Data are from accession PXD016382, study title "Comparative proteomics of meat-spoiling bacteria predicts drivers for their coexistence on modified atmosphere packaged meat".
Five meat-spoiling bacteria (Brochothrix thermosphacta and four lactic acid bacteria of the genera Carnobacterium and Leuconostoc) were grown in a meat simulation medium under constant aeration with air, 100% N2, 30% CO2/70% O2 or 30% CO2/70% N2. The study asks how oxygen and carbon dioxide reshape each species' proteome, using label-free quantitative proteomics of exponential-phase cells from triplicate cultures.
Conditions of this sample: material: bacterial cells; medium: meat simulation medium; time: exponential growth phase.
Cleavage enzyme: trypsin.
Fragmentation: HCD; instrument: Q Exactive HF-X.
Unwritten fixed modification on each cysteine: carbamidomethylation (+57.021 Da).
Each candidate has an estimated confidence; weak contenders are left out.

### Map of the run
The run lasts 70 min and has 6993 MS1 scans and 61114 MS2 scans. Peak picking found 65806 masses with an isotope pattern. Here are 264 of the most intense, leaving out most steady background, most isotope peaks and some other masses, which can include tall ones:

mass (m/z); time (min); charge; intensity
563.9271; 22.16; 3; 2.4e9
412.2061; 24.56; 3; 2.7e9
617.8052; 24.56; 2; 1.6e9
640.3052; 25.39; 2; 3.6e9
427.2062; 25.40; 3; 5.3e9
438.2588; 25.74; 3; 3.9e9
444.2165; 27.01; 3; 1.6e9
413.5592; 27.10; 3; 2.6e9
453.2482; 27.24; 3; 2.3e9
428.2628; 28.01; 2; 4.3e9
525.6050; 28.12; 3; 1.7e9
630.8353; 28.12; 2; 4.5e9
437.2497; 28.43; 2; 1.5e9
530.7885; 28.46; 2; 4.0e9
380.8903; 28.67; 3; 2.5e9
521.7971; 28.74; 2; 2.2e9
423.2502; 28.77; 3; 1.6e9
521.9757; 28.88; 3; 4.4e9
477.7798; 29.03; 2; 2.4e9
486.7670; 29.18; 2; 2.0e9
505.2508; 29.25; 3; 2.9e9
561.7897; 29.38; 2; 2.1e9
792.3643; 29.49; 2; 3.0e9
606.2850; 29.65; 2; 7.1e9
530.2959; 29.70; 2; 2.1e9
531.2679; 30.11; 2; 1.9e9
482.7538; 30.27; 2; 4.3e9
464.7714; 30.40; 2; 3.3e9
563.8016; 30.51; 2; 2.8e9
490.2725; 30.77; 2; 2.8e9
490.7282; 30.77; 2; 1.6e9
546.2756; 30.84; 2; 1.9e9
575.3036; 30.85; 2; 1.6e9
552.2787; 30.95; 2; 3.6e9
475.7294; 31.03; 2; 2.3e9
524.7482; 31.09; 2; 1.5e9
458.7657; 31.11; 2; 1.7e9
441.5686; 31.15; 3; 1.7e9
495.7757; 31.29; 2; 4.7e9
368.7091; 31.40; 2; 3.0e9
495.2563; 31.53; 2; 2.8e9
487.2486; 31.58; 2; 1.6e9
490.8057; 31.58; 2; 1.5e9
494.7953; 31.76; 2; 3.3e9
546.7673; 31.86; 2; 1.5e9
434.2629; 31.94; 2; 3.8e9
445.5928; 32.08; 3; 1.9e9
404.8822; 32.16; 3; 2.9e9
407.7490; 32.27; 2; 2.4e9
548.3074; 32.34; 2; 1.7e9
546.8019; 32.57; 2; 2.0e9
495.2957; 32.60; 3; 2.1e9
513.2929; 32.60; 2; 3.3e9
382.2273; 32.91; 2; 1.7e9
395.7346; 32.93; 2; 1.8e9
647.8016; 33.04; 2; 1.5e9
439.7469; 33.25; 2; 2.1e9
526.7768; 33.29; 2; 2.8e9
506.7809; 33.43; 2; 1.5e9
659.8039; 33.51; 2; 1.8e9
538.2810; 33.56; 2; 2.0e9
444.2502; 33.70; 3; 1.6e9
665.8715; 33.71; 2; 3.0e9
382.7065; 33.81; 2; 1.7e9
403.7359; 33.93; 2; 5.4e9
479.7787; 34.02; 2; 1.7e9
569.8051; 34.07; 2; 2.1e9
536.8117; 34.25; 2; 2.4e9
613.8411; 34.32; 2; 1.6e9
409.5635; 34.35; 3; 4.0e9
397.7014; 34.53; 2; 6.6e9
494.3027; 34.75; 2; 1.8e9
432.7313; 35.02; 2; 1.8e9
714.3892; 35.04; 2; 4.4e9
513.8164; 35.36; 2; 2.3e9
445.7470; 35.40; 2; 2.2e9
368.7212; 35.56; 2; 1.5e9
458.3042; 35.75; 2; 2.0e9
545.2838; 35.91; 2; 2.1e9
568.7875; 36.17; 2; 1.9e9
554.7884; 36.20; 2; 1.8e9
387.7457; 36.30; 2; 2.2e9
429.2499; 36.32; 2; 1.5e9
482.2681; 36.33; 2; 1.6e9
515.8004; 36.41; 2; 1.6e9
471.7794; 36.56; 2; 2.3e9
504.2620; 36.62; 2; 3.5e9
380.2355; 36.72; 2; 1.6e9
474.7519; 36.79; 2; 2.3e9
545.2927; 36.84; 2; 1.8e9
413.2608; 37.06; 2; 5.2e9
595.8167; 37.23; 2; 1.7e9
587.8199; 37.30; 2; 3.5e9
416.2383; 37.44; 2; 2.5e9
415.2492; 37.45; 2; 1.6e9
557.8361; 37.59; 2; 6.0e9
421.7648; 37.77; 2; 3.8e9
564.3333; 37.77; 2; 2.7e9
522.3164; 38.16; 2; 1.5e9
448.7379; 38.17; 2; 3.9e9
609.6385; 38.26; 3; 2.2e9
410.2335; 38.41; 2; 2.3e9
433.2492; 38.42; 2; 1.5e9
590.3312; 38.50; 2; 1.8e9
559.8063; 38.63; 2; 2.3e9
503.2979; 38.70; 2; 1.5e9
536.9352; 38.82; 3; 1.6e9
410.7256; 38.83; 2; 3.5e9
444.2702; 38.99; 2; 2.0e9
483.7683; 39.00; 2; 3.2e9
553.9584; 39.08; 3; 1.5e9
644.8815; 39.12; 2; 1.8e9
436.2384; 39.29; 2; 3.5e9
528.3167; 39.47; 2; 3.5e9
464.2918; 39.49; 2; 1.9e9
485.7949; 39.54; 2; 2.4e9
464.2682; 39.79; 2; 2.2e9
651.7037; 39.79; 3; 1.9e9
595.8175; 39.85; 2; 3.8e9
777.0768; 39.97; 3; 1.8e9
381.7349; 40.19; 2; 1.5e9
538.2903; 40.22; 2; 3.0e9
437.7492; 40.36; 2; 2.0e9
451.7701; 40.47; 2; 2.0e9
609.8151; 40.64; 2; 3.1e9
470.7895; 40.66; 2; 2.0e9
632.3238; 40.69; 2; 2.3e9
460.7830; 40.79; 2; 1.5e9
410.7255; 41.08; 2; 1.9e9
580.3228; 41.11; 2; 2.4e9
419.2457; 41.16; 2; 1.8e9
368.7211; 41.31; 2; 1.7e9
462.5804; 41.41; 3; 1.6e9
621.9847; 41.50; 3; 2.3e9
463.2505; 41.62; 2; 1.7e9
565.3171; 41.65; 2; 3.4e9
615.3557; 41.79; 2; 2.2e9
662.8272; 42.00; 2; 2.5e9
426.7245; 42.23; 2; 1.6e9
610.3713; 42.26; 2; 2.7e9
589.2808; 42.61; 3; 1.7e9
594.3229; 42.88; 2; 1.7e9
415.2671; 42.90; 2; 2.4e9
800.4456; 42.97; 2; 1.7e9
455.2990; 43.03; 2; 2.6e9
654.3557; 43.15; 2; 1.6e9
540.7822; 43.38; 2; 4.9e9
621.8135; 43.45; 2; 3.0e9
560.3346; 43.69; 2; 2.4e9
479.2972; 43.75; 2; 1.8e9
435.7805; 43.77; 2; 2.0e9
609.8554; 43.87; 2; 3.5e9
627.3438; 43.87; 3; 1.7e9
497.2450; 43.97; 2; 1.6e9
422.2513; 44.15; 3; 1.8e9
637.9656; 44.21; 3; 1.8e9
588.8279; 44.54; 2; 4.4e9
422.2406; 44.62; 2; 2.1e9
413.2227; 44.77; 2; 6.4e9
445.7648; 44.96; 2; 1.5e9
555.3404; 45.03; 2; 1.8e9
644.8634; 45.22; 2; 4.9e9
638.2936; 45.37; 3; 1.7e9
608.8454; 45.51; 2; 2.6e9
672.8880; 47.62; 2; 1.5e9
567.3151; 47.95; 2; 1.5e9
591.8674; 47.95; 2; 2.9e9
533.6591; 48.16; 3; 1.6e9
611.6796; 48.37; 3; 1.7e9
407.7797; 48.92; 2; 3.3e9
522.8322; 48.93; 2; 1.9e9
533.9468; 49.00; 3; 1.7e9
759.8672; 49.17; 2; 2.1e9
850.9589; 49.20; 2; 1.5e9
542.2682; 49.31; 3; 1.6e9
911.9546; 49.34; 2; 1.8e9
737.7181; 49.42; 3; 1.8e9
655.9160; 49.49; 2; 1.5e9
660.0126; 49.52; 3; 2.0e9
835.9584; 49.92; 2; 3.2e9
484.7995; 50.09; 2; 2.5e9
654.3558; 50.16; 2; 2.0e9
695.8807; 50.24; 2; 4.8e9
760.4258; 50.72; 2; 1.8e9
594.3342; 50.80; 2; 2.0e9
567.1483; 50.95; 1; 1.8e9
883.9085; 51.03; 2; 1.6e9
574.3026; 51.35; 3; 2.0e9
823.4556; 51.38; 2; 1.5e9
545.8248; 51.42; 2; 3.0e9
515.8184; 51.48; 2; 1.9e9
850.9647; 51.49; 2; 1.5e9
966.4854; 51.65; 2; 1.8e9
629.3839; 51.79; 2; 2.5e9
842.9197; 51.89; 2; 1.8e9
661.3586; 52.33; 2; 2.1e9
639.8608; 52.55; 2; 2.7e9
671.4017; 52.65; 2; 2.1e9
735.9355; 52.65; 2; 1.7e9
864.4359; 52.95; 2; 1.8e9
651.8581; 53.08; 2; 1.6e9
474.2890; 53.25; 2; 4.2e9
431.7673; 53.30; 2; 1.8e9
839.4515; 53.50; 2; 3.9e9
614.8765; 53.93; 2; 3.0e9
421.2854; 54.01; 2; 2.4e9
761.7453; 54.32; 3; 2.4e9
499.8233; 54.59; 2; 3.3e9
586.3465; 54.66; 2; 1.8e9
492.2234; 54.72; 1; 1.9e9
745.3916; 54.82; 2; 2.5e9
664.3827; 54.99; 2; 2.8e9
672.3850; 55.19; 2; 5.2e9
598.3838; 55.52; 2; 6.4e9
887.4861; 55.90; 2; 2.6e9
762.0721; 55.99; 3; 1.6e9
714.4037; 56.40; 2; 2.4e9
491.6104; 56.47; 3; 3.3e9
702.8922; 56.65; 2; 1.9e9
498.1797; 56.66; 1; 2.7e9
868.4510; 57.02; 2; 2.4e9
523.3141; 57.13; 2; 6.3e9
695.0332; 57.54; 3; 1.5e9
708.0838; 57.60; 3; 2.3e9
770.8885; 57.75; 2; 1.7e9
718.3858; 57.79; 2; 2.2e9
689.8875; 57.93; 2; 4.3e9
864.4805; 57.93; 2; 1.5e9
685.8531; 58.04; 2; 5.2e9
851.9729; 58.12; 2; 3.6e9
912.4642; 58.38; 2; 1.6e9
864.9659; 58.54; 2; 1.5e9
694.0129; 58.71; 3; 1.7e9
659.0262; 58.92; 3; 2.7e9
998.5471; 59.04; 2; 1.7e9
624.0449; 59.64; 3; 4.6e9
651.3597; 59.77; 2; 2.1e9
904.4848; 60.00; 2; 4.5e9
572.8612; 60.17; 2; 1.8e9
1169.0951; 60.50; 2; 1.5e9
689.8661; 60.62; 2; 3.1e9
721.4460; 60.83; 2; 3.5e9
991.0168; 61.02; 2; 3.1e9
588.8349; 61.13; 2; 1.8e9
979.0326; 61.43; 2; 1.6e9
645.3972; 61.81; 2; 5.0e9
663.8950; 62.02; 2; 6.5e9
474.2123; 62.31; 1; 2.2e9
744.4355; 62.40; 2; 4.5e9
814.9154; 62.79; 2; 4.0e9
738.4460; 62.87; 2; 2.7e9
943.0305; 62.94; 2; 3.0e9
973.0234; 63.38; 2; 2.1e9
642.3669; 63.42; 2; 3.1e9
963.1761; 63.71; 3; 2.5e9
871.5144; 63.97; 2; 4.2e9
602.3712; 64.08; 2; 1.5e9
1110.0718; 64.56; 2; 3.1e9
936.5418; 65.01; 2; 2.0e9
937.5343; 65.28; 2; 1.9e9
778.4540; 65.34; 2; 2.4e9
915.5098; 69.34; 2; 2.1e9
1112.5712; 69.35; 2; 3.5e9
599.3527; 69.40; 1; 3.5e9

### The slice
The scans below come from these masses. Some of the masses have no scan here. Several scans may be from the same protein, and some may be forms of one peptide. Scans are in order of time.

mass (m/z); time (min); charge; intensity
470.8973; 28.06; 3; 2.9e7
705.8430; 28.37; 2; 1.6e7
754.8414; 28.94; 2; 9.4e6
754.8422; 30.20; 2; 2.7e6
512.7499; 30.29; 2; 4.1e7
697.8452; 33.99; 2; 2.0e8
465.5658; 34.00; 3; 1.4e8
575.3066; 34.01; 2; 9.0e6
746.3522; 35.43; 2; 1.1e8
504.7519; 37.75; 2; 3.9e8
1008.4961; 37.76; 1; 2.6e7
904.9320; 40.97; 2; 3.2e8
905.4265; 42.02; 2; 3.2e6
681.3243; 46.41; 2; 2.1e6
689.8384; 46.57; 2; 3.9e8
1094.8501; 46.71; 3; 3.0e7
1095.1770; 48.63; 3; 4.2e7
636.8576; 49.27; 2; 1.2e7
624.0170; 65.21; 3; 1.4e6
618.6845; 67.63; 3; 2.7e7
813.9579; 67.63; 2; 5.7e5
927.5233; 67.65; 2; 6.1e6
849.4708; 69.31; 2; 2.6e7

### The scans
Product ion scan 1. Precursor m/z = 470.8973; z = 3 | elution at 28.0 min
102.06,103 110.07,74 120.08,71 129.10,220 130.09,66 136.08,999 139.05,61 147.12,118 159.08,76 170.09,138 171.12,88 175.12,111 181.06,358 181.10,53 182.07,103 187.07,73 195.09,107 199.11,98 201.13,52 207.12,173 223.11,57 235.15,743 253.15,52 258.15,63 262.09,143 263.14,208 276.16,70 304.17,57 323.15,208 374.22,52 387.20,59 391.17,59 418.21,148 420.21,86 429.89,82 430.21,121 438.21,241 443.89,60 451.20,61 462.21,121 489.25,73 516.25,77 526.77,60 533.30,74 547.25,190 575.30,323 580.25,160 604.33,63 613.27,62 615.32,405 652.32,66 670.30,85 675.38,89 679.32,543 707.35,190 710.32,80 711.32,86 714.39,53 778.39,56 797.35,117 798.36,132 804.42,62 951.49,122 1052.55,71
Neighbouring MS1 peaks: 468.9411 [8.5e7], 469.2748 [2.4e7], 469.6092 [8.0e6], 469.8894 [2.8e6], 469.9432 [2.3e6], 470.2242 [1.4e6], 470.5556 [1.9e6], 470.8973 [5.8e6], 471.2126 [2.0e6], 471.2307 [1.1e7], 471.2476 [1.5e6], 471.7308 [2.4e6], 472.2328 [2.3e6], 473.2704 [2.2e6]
Peptide: NM(+15.99)PTFEAAKEEK (0.90)
Source protein: Tyrosine--tRNA ligase (tyrS, A0A2R8A3N8)
Identified fragments:
102.06  imm. E
120.08  imm. F
129.10  y1-H2O
130.09  y1-NH3
147.12  y1
258.15  y2-H2O
262.09  b2
276.16  y2
526.77  y9^2+
533.30  y4
575.30  y10^2+
604.33  y5
675.38  y6
804.42  y7
951.49  y8
1052.55  y9

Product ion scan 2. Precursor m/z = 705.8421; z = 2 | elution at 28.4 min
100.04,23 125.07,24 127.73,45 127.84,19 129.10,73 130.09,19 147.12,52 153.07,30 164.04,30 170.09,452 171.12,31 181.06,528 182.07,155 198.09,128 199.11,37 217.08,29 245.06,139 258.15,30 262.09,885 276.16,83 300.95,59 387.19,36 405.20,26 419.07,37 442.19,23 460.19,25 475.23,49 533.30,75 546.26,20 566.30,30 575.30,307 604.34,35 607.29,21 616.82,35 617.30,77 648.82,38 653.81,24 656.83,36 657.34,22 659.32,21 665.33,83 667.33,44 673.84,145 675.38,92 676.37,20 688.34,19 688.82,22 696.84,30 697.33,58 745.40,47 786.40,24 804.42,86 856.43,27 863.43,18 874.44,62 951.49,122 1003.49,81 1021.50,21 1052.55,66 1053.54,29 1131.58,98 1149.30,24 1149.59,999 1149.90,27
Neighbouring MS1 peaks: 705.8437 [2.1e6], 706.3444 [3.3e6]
The same neutral mass as scan 1, in a different charge state and at about the same time. Recurring here: scan 1's y2, y4, y5, y6, y7, y8, y9 and y10^2+.
Peptide: NM(+15.99)PTFEAAKEEK (0.99)
Source protein: Tyrosine--tRNA ligase (tyrS, A0A2R8A3N8)
Identified fragments:
129.10  y1-H2O
130.09  y1-NH3
147.12  y1
171.12  internal PT-CO
198.09  b2-CH4SO
199.11  internal PT
245.06  b2-NH3
258.15  y2-H2O
262.09  b2
276.16  y2
387.19  y3-H2O
405.20  y3
442.19  b4-H2O
460.19  b4
475.23  internal PTFE
533.30  y4
546.26  internal PTFEA
566.30  y10-H2O^2+
575.30  y10^2+
604.34  y5
616.82  y11-CH4SO^2+
617.30  internal PTFEAA
648.82  y11^2+
673.84  precursor-CH4SO^2+
675.38  y6
696.84  precursor-H2O^2+
697.33  precursor-NH3^2+
786.40  y7-H2O
804.42  y7
951.49  y8
1052.55  y9
1131.58  y10-H2O
1149.59  y10

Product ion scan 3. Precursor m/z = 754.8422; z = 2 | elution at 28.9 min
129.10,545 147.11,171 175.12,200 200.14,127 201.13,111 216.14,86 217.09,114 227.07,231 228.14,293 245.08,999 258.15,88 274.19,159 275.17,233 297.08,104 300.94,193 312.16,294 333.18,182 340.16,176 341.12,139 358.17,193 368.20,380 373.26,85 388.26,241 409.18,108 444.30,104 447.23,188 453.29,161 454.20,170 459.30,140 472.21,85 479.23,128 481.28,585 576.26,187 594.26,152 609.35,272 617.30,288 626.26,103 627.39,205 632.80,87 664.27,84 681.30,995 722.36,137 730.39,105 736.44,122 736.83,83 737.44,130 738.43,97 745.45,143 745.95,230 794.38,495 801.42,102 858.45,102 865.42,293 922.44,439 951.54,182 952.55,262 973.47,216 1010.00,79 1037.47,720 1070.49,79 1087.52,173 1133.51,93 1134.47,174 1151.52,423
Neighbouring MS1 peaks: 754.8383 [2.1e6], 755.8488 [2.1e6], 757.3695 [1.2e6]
Peptide: EDINN(+0.98)GAISM(+15.99)NGEK (0.99)
Source protein: Tyrosine--tRNA ligase (tyrS, A0A2R8A3N8)
Identified fragments:
129.10  y1-H2O
147.11  y1
200.14  internal IN-CO
201.13  internal IS
217.09  a2
227.07  b2-H2O
228.14  internal IN
245.08  b2
258.15  y2-H2O
333.18  y3
340.16  b3-H2O
447.23  y4
454.20  b4-H2O
472.21  b4
576.26  y11^2+
594.26  y5
617.30  y6-CH4SO
626.26  b6-H2O
632.80  y12^2+
664.27  y6-NH3
681.30  y6
730.39  y7-CH4SO
794.38  y7
801.42  y8-CH4SO
865.42  y8
922.44  y9
973.47  y10-CH4SO
1037.47  y10
1087.52  y11-CH4SO
1133.51  y11-H2O
1151.52  y11

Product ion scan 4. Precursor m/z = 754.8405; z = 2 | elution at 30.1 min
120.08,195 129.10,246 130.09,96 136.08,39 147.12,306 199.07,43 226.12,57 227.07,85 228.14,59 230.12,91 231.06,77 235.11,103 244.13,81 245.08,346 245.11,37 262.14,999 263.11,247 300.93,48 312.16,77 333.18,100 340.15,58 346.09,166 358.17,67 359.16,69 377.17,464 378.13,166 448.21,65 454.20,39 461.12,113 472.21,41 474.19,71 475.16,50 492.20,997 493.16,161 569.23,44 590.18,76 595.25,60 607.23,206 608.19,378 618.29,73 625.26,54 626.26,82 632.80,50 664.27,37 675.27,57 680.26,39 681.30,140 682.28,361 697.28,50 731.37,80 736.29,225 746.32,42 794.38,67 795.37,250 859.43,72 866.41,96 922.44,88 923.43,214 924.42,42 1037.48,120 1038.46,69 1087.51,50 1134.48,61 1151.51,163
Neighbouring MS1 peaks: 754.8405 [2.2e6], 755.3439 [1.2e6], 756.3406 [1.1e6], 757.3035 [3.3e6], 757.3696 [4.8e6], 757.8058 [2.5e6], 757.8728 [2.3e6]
Same precursor as scan 3. A modification may sit on another residue here, which would move the fragments between the two sites. Shared peaks include that scan's b2, b4, y1, y3, y10, y11 and y12^2+.
Peptide: EDINNGAISM(+15.99)N(+0.98)GEK (0.99)
Source protein: Tyrosine--tRNA ligase (tyrS, A0A2R8A3N8)
Identified fragments:
129.10  y1-H2O
130.09  y1-NH3
147.12  y1
227.07  b2-H2O
245.08  b2
333.18  y3
340.15  b3-H2O
358.17  b3
448.21  y4
454.20  b4-H2O
472.21  b4
569.23  b5-NH3
595.25  y5
618.29  y6-CH4SO
625.26  b6-H2O
626.26  b6-NH3
632.80  y12^2+
664.27  y6-H2O
682.28  y6
697.28  b7-NH3
731.37  y7-CH4SO
746.32  precursor-NH3^2+
795.37  y7
859.43  y9-CH4SO
866.41  y8
923.43  y9
1037.48  y10
1087.51  y11-CH4SO
1134.48  y11-NH3
1151.51  y11

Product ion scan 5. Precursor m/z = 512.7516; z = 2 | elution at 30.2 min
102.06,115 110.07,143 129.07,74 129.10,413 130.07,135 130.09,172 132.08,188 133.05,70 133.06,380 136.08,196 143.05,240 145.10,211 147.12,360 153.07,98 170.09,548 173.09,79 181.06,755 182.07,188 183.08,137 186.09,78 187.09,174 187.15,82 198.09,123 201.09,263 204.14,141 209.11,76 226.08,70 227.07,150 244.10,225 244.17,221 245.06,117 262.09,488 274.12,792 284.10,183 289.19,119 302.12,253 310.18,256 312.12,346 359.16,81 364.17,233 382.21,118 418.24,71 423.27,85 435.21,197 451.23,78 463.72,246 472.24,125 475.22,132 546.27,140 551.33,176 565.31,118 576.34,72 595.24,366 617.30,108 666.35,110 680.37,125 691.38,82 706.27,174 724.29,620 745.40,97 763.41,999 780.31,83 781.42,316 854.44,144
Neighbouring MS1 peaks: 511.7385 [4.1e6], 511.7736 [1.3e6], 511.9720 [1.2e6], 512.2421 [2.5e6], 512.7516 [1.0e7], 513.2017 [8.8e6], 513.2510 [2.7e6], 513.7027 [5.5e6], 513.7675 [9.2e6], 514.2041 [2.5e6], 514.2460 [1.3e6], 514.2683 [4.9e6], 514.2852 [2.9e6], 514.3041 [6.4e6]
Compared with scan 2, the neutral mass is about 386.18 Da lighter. Recurring here: scan 2's b2 and y1. Shifted by that mass: scan 2's y6 to 289.19 (y3 here), y7 to 418.24 (y4 here), y8 to 565.31 (y5 here), y9 to 666.35 (y6 here), y10 to 763.41 (y7 here).
Peptide: NM(+15.99)PTFEAAK (0.99)
Source protein: Tyrosine--tRNA ligase (tyrS, A0A2R8A3N8)
Identified fragments:
102.06  imm. E
129.10  y1-H2O
130.09  y1-NH3
147.12  y1
198.09  b2-CH4SO
245.06  b2-NH3
262.09  b2
289.19  y3
382.21  y7^2+
418.24  y4
475.22  internal PTFE
546.27  internal PTFEA
565.31  y5
617.30  internal PTFEAA
666.35  y6
745.40  y7-H2O
763.41  y7
Likely co-fragmented peptide: DWECACGK (2+), giving y2 204.14, b2 302.12, y3 364.17, y4 435.21, y5 595.24, y6 724.29

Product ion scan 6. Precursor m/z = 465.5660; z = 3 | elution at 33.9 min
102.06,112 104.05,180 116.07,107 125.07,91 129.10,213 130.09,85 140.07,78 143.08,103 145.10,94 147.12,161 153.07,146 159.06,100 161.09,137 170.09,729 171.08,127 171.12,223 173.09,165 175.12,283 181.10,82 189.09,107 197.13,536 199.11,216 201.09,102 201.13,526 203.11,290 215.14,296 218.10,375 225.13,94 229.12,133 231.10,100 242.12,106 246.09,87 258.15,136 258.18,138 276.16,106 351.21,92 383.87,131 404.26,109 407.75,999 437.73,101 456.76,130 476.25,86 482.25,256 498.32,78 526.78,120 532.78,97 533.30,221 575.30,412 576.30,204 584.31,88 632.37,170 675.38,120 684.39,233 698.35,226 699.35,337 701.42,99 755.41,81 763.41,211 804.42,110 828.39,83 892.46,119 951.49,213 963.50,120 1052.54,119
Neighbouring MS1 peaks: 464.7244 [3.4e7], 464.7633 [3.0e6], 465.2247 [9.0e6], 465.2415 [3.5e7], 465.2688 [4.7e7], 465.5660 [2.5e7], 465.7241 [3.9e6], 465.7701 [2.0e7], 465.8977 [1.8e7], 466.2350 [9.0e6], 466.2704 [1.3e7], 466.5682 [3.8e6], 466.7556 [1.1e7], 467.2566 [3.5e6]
Relative to scan 2, the neutral mass is about 15.99 Da lighter. Recurring here: that scan's y1, y2, y4, y6, y7, y8, y9 and y10^2+. Shifted by that mass: scan 2's b2 to 246.09.
Peptide: NMPTFEAAKEEK (0.99)
Source protein: Tyrosine--tRNA ligase (tyrS, A0A2R8A3N8)
Identified fragments:
102.06  imm. E
104.05  imm. M
129.10  y1-H2O
130.09  y1-NH3
147.12  y1
203.11  y3^2+
218.10  a2
246.09  b2
258.15  y2-H2O
276.16  y2
383.87  y10^3+
476.25  y8^2+
526.78  y9^2+
533.30  y4
575.30  y10^2+
675.38  y6
804.42  y7
951.49  y8
1052.54  y9
Likely co-fragmented peptide: ELSTAEMVEKEK (3+), giving y3 404.26, y5 632.37, y6 763.41, y7 892.46

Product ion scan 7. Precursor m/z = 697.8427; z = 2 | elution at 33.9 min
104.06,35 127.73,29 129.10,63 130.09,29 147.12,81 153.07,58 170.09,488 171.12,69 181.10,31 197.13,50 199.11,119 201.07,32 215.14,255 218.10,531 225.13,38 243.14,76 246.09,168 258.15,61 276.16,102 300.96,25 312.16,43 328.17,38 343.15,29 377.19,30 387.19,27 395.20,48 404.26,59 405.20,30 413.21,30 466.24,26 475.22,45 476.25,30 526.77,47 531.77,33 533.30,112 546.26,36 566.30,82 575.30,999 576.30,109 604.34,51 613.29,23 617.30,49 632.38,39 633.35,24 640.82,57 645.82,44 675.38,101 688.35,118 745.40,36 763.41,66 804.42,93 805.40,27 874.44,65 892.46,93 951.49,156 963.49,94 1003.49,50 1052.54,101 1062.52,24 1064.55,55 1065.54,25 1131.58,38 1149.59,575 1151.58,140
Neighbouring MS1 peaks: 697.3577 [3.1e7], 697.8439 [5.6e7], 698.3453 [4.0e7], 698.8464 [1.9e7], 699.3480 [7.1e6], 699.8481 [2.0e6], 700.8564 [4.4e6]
The same neutral mass as scan 6, at another charge and at about the same time. Shared peaks include scan 6's y4, y6, y7, y8, y8^2+, y9, y9^2+ and y10^2+.
Peptide: NMPTFEAAKEEK (0.99)
Source protein: Tyrosine--tRNA ligase (tyrS, A0A2R8A3N8)
Identified fragments:
104.06  imm. M
129.10  y1-H2O
130.09  y1-NH3
147.12  y1
171.12  internal PT-CO
181.10  internal PT-H2O
199.11  internal PT
218.10  a2
246.09  b2
258.15  y2-H2O
276.16  y2
343.15  b3
387.19  y3-H2O
405.20  y3
475.22  internal PTFE
476.25  y8^2+
526.77  y9^2+
533.30  y4
546.26  internal PTFEA
566.30  y10-H2O^2+
575.30  y10^2+
604.34  y5
617.30  internal PTFEAA
640.82  y11^2+
675.38  y6
804.42  y7
951.49  y8
1052.54  y9
1131.58  y10-H2O
1149.59  y10
Likely co-fragmented peptide: ELSTAEMVEKEK (2+), giving b2 243.14, y3 404.26, y6 763.41, y7 892.46, y8 963.49, y9 1064.55, y10 1151.58

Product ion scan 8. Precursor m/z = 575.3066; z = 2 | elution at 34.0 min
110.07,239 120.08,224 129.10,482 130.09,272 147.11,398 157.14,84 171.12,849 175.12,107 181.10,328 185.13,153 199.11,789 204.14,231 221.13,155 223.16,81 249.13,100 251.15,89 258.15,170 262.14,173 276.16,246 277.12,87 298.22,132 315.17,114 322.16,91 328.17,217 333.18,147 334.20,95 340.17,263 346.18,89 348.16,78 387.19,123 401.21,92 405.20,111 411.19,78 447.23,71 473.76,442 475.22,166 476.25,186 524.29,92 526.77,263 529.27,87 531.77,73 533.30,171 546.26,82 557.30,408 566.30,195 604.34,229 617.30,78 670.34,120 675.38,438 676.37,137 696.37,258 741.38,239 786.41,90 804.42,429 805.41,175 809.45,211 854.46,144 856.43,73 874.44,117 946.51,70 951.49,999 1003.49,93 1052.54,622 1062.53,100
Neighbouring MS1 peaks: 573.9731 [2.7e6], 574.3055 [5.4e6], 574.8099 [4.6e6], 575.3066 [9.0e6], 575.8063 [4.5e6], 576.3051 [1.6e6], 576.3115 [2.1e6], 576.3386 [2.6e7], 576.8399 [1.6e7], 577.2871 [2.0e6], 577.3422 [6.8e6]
Against scan 7, the neutral mass is about 245.07 Da lighter. The peaks in common include that scan's y4, y5, y6, y7, y8, y8^2+, y9 and y9^2+.
Peptide: PTFEAAKEEK (0.90)
Source protein: Tyrosine--tRNA ligase (tyrS, A0A2R8A3N8)
Identified fragments:
120.08  imm. F
129.10  y1-H2O
130.09  y1-NH3
147.11  y1
171.12  a2
181.10  b2-H2O
199.11  b2
221.13  internal TF-CO
249.13  internal TF
258.15  y2-H2O
276.16  y2
277.12  internal FE
328.17  b3-H2O
346.18  b3
348.16  internal FEA
387.19  y3-H2O
405.20  y3
447.23  a4
475.22  b4
476.25  y8^2+
526.77  y9^2+
533.30  y4
546.26  b5
566.30  precursor-H2O^2+
604.34  y5
617.30  b6
675.38  y6
786.41  y7-H2O
804.42  y7
856.43  b8-H2O
874.44  b8
951.49  y8
1003.49  b9
1052.54  y9

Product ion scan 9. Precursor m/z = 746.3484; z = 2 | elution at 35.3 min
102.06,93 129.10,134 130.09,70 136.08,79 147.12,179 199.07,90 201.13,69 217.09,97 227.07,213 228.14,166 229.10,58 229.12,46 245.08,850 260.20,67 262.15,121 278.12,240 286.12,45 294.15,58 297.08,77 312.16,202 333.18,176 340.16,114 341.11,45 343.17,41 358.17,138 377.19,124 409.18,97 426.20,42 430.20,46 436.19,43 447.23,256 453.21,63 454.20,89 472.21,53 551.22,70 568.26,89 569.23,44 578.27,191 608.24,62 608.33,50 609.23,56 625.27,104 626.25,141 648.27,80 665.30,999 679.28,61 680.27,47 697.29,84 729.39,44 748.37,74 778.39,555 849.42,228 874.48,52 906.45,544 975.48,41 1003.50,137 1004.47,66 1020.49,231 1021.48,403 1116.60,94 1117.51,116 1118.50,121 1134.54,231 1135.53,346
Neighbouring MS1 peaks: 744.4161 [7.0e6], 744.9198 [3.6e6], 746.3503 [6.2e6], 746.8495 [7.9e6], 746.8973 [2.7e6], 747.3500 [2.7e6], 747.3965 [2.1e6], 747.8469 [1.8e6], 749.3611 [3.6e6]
Compared with scan 4, this peptide measures about 16.98 Da lighter. The peaks in common include that scan's b2, b3, b4, y1 and y3. Moved by the same mass: scan 4's y5 to 578.27, y6 to 665.30, y7 to 778.39, y8 to 849.42, y9 to 906.45.
Peptide: EDINNGAISMNGEK (0.99)
Source protein: Tyrosine--tRNA ligase (tyrS, A0A2R8A3N8)
Identified fragments:
102.06  a1
129.10  y1-H2O
130.09  y1-NH3
147.12  y1
201.13  internal IS
217.09  a2
227.07  b2-H2O
228.14  internal IN
229.10  internal NN
229.12  internal DI
245.08  b2
286.12  internal NNG
333.18  y3
343.17  internal DIN
358.17  b3
430.20  y4-NH3
447.23  y4
454.20  b4-H2O
472.21  b4
569.23  b5-NH3
578.27  y5
625.27  b6-H2O
626.25  b6-NH3
648.27  y6-NH3
665.30  y6
697.29  b7-NH3
778.39  y7
849.42  y8
906.45  y9
1020.49  y10
1117.51  y11-NH3
1134.54  y11

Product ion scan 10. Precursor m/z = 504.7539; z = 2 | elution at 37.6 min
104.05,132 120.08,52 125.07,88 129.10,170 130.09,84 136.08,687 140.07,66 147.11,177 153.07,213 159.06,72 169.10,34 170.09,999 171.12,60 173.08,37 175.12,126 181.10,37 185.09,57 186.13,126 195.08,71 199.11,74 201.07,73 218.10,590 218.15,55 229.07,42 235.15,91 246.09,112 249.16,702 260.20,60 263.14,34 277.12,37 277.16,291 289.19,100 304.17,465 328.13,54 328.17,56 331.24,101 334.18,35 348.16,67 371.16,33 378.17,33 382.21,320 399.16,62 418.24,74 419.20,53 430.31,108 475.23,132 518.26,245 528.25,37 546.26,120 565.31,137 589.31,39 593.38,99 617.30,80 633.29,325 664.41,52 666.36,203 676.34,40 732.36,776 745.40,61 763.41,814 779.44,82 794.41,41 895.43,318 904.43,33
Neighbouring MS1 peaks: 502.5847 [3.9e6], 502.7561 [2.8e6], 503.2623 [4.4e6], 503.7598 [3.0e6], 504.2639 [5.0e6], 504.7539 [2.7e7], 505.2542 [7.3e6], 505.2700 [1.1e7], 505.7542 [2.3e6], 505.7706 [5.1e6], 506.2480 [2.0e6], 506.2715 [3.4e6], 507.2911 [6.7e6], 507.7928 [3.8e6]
Compared with scan 5, this peptide measures about 16.00 Da lighter. The peaks in common include that scan's y1, y3, y4, y5, y6, y7 and y7^2+. Moved by the same mass: scan 5's b2 to 246.09.
Peptide: NMPTFEAAK (0.99)
Source protein: Tyrosine--tRNA ligase (tyrS, A0A2R8A3N8)
Identified fragments:
104.05  imm. M
120.08  imm. F
129.10  y1-H2O
130.09  y1-NH3
147.11  y1
218.10  a2
218.15  y2
229.07  b2-NH3
246.09  b2
289.19  y3
348.16  internal FEA
378.17  internal TFE
382.21  y7^2+
418.24  y4
419.20  internal FEAA
475.23  internal PTFE
546.26  internal PTFEA
565.31  y5
617.30  internal PTFEAA
666.36  y6
745.40  y7-H2O
763.41  y7

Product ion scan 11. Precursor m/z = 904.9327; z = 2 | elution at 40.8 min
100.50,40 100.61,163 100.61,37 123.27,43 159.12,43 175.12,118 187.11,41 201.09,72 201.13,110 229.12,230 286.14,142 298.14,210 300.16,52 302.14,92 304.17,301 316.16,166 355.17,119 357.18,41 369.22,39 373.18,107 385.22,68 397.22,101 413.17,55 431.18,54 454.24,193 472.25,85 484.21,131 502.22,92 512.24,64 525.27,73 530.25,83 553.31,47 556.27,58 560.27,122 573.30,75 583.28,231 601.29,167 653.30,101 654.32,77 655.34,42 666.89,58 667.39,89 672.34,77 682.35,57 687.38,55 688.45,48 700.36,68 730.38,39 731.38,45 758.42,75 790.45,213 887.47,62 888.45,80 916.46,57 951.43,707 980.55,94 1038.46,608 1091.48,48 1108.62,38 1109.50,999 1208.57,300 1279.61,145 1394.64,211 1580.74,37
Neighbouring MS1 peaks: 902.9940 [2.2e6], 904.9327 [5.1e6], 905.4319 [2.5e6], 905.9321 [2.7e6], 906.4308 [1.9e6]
Peptide: VESVDAVASPSNSFDER (0.99)
Source protein: Tyrosine--tRNA ligase (tyrS, A0A2R8A3N8)
Identified fragments:
159.12  internal SV-CO
175.12  y1
187.11  internal SV
201.13  a2
229.12  b2
286.14  internal VDA
298.14  b3-H2O
302.14  internal SVD
304.17  y2
316.16  b3
373.18  internal SVDA
385.22  internal VDAV
397.22  b4-H2O
431.18  internal ESVD
512.24  b5-H2O
530.25  b5
583.28  b6-H2O
601.29  b6
653.30  y5
682.35  b7-H2O
700.36  b7
951.43  y8
1038.46  y9
1091.48  y10-H2O
1109.50  y10
1208.57  y11
1279.61  y12
1394.64  y13
1580.74  y15

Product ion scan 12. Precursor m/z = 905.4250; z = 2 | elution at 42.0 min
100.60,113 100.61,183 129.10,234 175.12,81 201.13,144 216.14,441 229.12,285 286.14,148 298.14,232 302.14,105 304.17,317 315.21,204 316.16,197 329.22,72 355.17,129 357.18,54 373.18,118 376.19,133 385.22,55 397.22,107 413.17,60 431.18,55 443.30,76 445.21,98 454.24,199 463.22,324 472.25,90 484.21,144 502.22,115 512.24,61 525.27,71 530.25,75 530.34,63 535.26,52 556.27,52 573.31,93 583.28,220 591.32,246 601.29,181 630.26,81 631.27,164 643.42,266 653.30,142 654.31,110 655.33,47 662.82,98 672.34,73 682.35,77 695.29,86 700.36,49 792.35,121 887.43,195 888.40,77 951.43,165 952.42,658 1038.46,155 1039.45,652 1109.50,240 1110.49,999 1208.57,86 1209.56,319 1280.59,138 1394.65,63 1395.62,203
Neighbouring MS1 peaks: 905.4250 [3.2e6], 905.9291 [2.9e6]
Relative to scan 11, this peptide measures about 0.98 Da heavier. Shared peaks include that scan's b2, b3, b5, b6, b7, y1, y2 and y5. Shifted by that mass: scan 11's y8 to 952.42, y9 to 1039.45, y10 to 1110.49, y11 to 1209.56, y12 to 1280.59.
Peptide: VESVDAVASPSN(+0.98)SFDER (0.95)
Source protein: Tyrosine--tRNA ligase (tyrS, A0A2R8A3N8)
Identified fragments:
175.12  y1
201.13  a2
229.12  b2
286.14  internal VDA
298.14  b3-H2O
302.14  internal SVD
304.17  y2
316.16  b3
357.18  internal DAVA
373.18  internal SVDA
385.22  internal VDAV
397.22  b4-H2O
431.18  internal ESVD
512.24  b5-H2O
530.25  b5
583.28  b6-H2O
601.29  b6
653.30  y5
682.35  b7-H2O
700.36  b7
952.42  y8
1039.45  y9
1110.49  y10
1209.56  y11
1280.59  y12
1395.62  y13

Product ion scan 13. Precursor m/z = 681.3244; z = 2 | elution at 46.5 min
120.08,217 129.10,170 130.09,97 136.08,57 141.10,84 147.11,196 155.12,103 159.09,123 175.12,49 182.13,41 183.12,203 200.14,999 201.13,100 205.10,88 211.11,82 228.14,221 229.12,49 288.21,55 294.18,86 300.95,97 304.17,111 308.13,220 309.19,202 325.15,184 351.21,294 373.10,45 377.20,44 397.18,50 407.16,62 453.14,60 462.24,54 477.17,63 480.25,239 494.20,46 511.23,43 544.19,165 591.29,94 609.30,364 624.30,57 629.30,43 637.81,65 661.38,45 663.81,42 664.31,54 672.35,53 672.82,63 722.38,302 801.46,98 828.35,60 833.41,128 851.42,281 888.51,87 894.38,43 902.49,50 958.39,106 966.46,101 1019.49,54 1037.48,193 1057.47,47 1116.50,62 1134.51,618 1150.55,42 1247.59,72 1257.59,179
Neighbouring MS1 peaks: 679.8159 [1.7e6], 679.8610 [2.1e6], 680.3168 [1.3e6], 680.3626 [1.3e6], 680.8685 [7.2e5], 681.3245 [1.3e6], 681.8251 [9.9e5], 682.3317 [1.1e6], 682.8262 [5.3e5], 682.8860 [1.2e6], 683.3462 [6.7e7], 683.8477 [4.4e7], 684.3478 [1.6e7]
Peptide: NLN(-17.03)ADEIEEGFK (0.75)
Source protein: Tyrosine--tRNA ligase (tyrS, A0A2R8A3N8), if the peptide is right
Identified fragments:
120.08  imm. F
129.10  y1-H2O
130.09  y1-NH3
147.11  y1
200.14  a2
205.10  internal GF
211.11  b2-NH3
228.14  b2
294.18  y2
308.13  b3-NH3
325.15  b3
351.21  y3
397.18  internal LN(-17.03)AD
462.24  y4-H2O
480.25  y4
494.20  b5-NH3
591.29  y5-H2O
609.30  y5
624.30  y11^2+
722.38  y6
833.41  y7-H2O
851.42  y7
966.46  y8
1019.49  y9-H2O
1116.50  y10-H2O
1134.51  y10
1247.59  y11

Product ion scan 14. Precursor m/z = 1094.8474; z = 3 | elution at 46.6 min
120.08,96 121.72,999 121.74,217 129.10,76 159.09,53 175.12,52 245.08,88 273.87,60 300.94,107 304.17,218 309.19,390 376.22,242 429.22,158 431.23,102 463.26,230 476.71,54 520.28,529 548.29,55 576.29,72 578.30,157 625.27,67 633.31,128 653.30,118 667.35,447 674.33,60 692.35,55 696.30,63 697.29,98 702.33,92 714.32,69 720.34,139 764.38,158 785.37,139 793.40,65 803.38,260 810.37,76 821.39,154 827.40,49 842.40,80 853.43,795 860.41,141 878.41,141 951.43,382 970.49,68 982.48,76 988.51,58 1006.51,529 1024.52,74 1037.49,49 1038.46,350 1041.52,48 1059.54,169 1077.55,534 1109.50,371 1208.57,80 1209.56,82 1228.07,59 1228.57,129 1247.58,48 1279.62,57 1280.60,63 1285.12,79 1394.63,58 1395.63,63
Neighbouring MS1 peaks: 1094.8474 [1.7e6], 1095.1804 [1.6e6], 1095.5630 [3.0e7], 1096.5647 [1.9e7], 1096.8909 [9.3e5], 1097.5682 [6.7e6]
Relative to scan 12, the neutral mass is about 1472.68 Da heavier. Recurring here: that scan's y1, y2 and y5.
Peptide: EDINNGAISMN(+0.98)GEKVESVDAVASPSNSFDER (0.50); EDINNGAISMNGEKVESVDAVASPSNSFDER via the M+1 peak (0.20)
Either deamidation, or the instrument picked a heavier isotope.
Source protein: Tyrosine--tRNA ligase (tyrS, A0A2R8A3N8), if the peptide is right
Identified fragments (top candidate):
120.08  imm. F
175.12  y1
245.08  b2
304.17  y2
625.27  b6-H2O
653.30  y5
696.30  b7-H2O
697.29  b7-NH3
714.32  b7
810.37  b8-NH3
827.40  b8
951.43  y8
1038.46  y9
1109.50  y10
1208.57  y11
1228.57  y23^2+
1279.62  y12
1394.63  y13
1395.63  y13 iso1

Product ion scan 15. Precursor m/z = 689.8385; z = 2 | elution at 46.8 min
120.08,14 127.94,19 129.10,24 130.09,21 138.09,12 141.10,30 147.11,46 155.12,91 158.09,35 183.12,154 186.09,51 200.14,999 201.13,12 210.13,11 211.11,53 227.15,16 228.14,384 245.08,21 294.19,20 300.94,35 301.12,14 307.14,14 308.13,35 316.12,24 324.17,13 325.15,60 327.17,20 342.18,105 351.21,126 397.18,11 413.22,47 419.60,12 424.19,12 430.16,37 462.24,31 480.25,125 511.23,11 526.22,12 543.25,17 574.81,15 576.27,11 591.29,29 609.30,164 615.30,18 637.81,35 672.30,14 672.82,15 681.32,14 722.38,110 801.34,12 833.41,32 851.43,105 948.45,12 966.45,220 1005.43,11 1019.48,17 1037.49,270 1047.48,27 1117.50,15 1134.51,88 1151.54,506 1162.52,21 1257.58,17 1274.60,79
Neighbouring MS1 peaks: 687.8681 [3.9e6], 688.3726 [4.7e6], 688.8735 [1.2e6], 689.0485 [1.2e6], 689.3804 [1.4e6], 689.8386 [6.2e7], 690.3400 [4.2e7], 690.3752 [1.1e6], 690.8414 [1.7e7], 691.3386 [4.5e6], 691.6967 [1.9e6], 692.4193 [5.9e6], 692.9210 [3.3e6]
Peptide: NLNADEIEEGFK (0.99)
Source protein: Tyrosine--tRNA ligase (tyrS, A0A2R8A3N8)
Identified fragments:
120.08  imm. F
129.10  y1-H2O
130.09  y1-NH3
147.11  y1
158.09  internal NA-CO
186.09  internal NA
200.14  a2
210.13  b2-H2O
211.11  b2-NH3
228.14  b2
245.08  internal DE
294.19  y2
301.12  internal NAD
316.12  internal ADE
324.17  b3-H2O
325.15  b3-NH3
342.18  b3
351.21  y3
413.22  b4
430.16  internal NADE
462.24  y4-H2O
480.25  y4
511.23  b5-NH3
576.27  y10^2+
591.29  y5-H2O
609.30  y5
681.32  precursor-NH3^2+
722.38  y6
833.41  y7-H2O
851.43  y7
948.45  y8-H2O
966.45  y8
1019.48  y9-H2O
1037.49  y9
1134.51  y10-NH3
1151.54  y10

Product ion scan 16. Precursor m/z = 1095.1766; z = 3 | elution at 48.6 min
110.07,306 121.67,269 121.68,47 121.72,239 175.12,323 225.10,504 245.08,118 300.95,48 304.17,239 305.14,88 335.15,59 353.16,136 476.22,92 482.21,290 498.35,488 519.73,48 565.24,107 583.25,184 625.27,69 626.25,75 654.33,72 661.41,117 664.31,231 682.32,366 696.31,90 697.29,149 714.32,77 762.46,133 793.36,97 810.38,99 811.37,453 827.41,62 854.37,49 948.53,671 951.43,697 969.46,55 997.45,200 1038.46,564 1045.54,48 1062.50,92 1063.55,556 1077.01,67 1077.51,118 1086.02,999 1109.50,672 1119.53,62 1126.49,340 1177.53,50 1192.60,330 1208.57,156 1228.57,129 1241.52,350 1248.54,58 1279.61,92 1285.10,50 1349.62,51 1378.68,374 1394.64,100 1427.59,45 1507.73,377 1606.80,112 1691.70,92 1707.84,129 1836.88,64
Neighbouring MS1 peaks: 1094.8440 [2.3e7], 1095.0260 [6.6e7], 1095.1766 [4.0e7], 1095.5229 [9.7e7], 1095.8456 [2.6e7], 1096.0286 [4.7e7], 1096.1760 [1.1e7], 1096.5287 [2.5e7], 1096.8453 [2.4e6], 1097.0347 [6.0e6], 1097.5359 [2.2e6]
Peptide: EDINNGAISMN(+0.98)GEKVESVDAVASPSNSFDER via the M+1 peak (0.90)
Source protein: Tyrosine--tRNA ligase (tyrS, A0A2R8A3N8)
Identified fragments:
175.12  y1
245.08  b2
304.17  y2
476.22  y8^2+
519.73  y9^2+
625.27  b6-H2O
626.25  b6-NH3
696.31  b7-H2O
697.29  b7-NH3
714.32  b7
810.38  b8-NH3
827.41  b8
854.37  y7
951.43  y8
1038.46  y9
1109.50  y10
1119.53  y21^2+
1208.57  y11
1228.57  y23^2+
1279.61  y12
1285.10  y24^2+
1394.64  y13

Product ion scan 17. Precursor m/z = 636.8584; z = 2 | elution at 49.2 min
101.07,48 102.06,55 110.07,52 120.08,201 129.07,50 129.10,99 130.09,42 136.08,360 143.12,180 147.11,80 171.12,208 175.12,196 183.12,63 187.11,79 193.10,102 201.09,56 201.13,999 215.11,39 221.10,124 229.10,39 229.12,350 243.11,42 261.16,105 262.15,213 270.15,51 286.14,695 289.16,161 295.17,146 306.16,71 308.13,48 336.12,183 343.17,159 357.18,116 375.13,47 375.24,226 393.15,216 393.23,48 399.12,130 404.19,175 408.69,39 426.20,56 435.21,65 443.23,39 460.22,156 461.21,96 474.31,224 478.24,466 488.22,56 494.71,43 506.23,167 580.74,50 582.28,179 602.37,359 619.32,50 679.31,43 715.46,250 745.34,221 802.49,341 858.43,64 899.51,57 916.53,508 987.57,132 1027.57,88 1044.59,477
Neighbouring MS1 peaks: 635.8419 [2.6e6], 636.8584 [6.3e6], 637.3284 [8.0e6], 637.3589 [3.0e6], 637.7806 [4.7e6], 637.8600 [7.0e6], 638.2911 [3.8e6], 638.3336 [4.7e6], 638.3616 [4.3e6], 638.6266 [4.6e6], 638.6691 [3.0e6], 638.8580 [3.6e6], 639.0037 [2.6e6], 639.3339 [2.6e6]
Peptide: DLGANSLQVLSR (0.99)
Source protein: ABC transporter permease (CKN69_06890, A0A2R8A306)
Identified fragments:
101.07  imm. Q
129.07  internal GA
143.12  internal LG-CO
171.12  internal LG
175.12  y1
201.13  a2
229.12  b2
243.11  internal GAN
262.15  y2
286.14  b3
357.18  b4
375.24  y3
443.23  internal NSLQ
474.31  y4
602.37  y5
715.46  y6
802.49  y7
899.51  y8-NH3
916.53  y8
987.57  y9
1027.57  y10-NH3
1044.59  y10

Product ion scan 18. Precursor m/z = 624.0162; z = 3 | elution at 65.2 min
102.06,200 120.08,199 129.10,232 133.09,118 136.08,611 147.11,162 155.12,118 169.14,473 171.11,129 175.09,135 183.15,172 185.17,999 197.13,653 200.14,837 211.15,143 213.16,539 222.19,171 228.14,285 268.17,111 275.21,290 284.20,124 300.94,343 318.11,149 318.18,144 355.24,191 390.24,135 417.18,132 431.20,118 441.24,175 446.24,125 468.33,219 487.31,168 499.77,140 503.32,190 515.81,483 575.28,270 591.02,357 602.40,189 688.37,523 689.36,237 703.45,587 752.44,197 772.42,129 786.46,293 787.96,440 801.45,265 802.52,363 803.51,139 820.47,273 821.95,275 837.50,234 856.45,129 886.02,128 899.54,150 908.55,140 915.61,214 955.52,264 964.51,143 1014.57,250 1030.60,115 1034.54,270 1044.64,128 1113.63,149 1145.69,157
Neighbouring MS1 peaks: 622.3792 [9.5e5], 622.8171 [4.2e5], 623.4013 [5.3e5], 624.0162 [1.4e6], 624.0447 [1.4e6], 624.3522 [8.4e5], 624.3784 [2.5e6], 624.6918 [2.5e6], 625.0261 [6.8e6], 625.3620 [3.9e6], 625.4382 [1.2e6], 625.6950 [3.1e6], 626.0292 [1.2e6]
Peptide: NIVDW(+15.99)LVDLGIEPSKR (0.70)
Source protein: Tyrosine--tRNA ligase (tyrS, A0A2R8A3N8), if the peptide is right
Identified fragments:
102.06  imm. E
200.14  a2
228.14  b2
390.24  y3
487.31  y4
772.42  y13^2+
786.46  y7
821.95  y14^2+
856.45  b7
899.54  y8
1014.57  y9
1113.63  y10

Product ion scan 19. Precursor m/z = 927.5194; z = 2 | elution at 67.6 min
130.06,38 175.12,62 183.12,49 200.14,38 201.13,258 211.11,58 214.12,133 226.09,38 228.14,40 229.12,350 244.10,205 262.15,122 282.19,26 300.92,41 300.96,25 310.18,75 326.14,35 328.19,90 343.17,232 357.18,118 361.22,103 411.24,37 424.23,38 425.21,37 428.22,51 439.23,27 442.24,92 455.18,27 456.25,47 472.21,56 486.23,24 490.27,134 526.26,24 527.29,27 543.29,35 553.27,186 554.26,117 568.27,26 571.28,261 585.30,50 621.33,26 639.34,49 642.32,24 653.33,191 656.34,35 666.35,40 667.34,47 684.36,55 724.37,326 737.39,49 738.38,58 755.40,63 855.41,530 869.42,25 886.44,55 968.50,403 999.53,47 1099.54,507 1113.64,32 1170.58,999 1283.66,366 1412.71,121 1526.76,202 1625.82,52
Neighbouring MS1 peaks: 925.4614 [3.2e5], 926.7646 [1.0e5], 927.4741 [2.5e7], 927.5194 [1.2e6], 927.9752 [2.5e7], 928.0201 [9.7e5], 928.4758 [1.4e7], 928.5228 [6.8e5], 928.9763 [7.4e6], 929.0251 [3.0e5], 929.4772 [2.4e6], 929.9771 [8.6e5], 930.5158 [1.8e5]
Peptide: NIVDWLVDLGIEPSKR (0.90)
Source protein: Tyrosine--tRNA ligase (tyrS, A0A2R8A3N8)
Identified fragments:
175.12  y1
200.14  a2
211.11  b2-NH3
228.14  b2
310.18  b3-NH3
424.23  b4-H2O
425.21  b4-NH3
442.24  b4
724.37  b6-NH3
755.40  y13-H2O^2+
1113.64  y10

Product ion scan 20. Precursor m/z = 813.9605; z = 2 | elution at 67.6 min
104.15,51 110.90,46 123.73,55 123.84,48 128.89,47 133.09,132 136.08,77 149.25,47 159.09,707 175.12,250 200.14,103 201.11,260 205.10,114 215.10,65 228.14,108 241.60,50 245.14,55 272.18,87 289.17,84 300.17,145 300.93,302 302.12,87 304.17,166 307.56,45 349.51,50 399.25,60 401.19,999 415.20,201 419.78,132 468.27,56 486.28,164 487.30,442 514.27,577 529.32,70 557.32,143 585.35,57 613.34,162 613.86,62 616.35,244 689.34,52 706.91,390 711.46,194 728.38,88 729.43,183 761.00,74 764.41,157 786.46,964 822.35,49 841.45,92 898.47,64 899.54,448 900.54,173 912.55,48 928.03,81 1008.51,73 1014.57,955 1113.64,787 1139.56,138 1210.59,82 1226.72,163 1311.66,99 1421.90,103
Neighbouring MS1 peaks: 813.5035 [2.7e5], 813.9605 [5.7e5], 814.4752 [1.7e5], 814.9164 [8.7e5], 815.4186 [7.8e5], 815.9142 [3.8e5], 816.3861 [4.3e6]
Peptide: VDWLVDLGIEPSKR (0.99)
Source protein: Tyrosine--tRNA ligase (tyrS, A0A2R8A3N8)
Identified fragments:
159.09  imm. W
175.12  y1
215.10  b2
272.18  internal WL-CO
300.17  internal WL
302.12  internal DW
399.25  internal WLV
401.19  b3
415.20  internal DWL
486.28  a4
487.30  y4
514.27  b4
557.32  y10^2+
613.34  b5
613.86  y11^2+
616.35  y5
706.91  y12^2+
728.38  b6
729.43  y6
764.41  y13^2+
786.46  y7
841.45  b7
898.47  b8
899.54  y8
1014.57  y9
1113.64  y10
1226.72  y11

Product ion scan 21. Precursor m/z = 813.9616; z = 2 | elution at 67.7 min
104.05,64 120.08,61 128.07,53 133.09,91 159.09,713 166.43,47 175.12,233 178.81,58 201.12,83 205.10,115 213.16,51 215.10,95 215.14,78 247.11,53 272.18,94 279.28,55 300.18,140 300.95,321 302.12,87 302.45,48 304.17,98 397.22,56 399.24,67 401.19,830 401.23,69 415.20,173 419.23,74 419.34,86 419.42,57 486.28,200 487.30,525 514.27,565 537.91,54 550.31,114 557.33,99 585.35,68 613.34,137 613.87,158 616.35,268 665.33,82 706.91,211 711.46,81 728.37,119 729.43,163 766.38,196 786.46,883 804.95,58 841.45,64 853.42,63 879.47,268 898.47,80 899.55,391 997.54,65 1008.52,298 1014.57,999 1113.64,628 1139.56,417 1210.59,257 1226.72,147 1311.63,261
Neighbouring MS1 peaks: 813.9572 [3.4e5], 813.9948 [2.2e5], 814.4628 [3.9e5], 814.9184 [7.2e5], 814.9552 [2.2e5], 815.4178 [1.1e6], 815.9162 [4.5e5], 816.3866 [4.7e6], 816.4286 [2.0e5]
Same precursor as scan 20 and at about the same time. The peaks in common include that scan's y7, y8, y9, y10, y10^2+, y11, y11^2+ and y12^2+.
Peptide: VDWLVDLGIEPSKR (0.99)
Source protein: Tyrosine--tRNA ligase (tyrS, A0A2R8A3N8)
Identified fragments:
159.09  imm. W
175.12  y1
213.16  internal LV
215.10  b2
272.18  internal WL-CO
300.18  internal WL
302.12  internal DW
399.24  internal WLV
401.19  b3
415.20  internal DWL
486.28  a4
487.30  y4
514.27  b4
557.33  y10^2+
585.35  a5
613.34  b5
613.87  y11^2+
616.35  y5
706.91  y12^2+
728.37  b6
729.43  y6
786.46  y7
804.95  precursor-H2O^2+
841.45  b7
898.47  b8
899.55  y8
997.54  y9-NH3
1014.57  y9
1113.64  y10
1226.72  y11

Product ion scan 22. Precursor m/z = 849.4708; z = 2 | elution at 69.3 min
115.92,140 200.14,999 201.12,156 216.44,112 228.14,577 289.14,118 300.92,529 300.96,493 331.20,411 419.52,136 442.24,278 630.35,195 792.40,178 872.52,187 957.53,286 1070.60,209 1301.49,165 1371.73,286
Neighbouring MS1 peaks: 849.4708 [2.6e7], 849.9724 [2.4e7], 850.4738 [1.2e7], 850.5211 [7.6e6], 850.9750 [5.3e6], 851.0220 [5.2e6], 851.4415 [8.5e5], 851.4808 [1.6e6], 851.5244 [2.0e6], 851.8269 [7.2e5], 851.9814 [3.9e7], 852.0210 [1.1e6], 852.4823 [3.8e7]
Relative to scan 19, this peptide measures about 156.10 Da lighter. Shared peaks include that scan's b2 and b4. Shifted by that mass: scan 19's y10 to 957.53 (y9 here).
Peptide: NIVDWLVDLGIEPSK (0.99)
Source protein: Tyrosine--tRNA ligase (tyrS, A0A2R8A3N8)
Identified fragments:
200.14  a2
228.14  b2
331.20  y3
442.24  b4
630.35  y6
957.53  y9
1371.73  y12

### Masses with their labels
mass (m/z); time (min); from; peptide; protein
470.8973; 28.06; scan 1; NM(+15.99)PTFEAAKEEK; tyrS
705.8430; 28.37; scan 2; NM(+15.99)PTFEAAKEEK; tyrS
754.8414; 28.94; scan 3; EDINN(+0.98)GAISM(+15.99)NGEK; tyrS
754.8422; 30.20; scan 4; EDINNGAISM(+15.99)N(+0.98)GEK; tyrS
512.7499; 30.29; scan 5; NM(+15.99)PTFEAAK; tyrS
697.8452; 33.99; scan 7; NMPTFEAAKEEK; tyrS
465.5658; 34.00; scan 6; NMPTFEAAKEEK; tyrS
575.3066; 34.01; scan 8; PTFEAAKEEK; tyrS
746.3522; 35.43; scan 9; EDINNGAISMNGEK; tyrS
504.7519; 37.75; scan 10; NMPTFEAAK; tyrS
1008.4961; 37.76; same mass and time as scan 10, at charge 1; NMPTFEAAK; tyrS
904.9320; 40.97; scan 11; VESVDAVASPSNSFDER; tyrS
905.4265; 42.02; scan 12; VESVDAVASPSN(+0.98)SFDER; tyrS
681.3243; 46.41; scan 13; NLN(-17.03)ADEIEEGFK (uncertain); tyrS, if the peptide is right
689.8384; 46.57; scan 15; NLNADEIEEGFK; tyrS
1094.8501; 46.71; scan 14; EDINNGAISMN(+0.98)GEKVESVDAVASPSNSFDER (uncertain); tyrS, if the peptide is right
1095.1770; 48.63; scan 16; EDINNGAISMN(+0.98)GEKVESVDAVASPSNSFDER via the M+1 peak; tyrS
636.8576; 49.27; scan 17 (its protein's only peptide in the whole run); DLGANSLQVLSR; ABC transporter permease (A0A2R8A306) (rests on one peptide)
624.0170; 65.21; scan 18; NIVDW(+15.99)LVDLGIEPSKR (uncertain); tyrS, if the peptide is right
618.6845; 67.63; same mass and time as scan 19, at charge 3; NIVDWLVDLGIEPSKR; tyrS
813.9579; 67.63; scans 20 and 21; VDWLVDLGIEPSKR; tyrS
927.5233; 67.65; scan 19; NIVDWLVDLGIEPSKR; tyrS
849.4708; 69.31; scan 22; NIVDWLVDLGIEPSK; tyrS

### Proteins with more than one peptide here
- Scans 1, 2, 3, 4, 5, 6, 7, 8, 9, 10, 11, 12, 15, 16, 19, 20, 21 and 22: 10 peptides of Tyrosine--tRNA ligase (tyrS, A0A2R8A3N8). These scans cover residues 329-368 and 372-402 of its 419 residues. Scans 13, 14 and 18 may belong here too.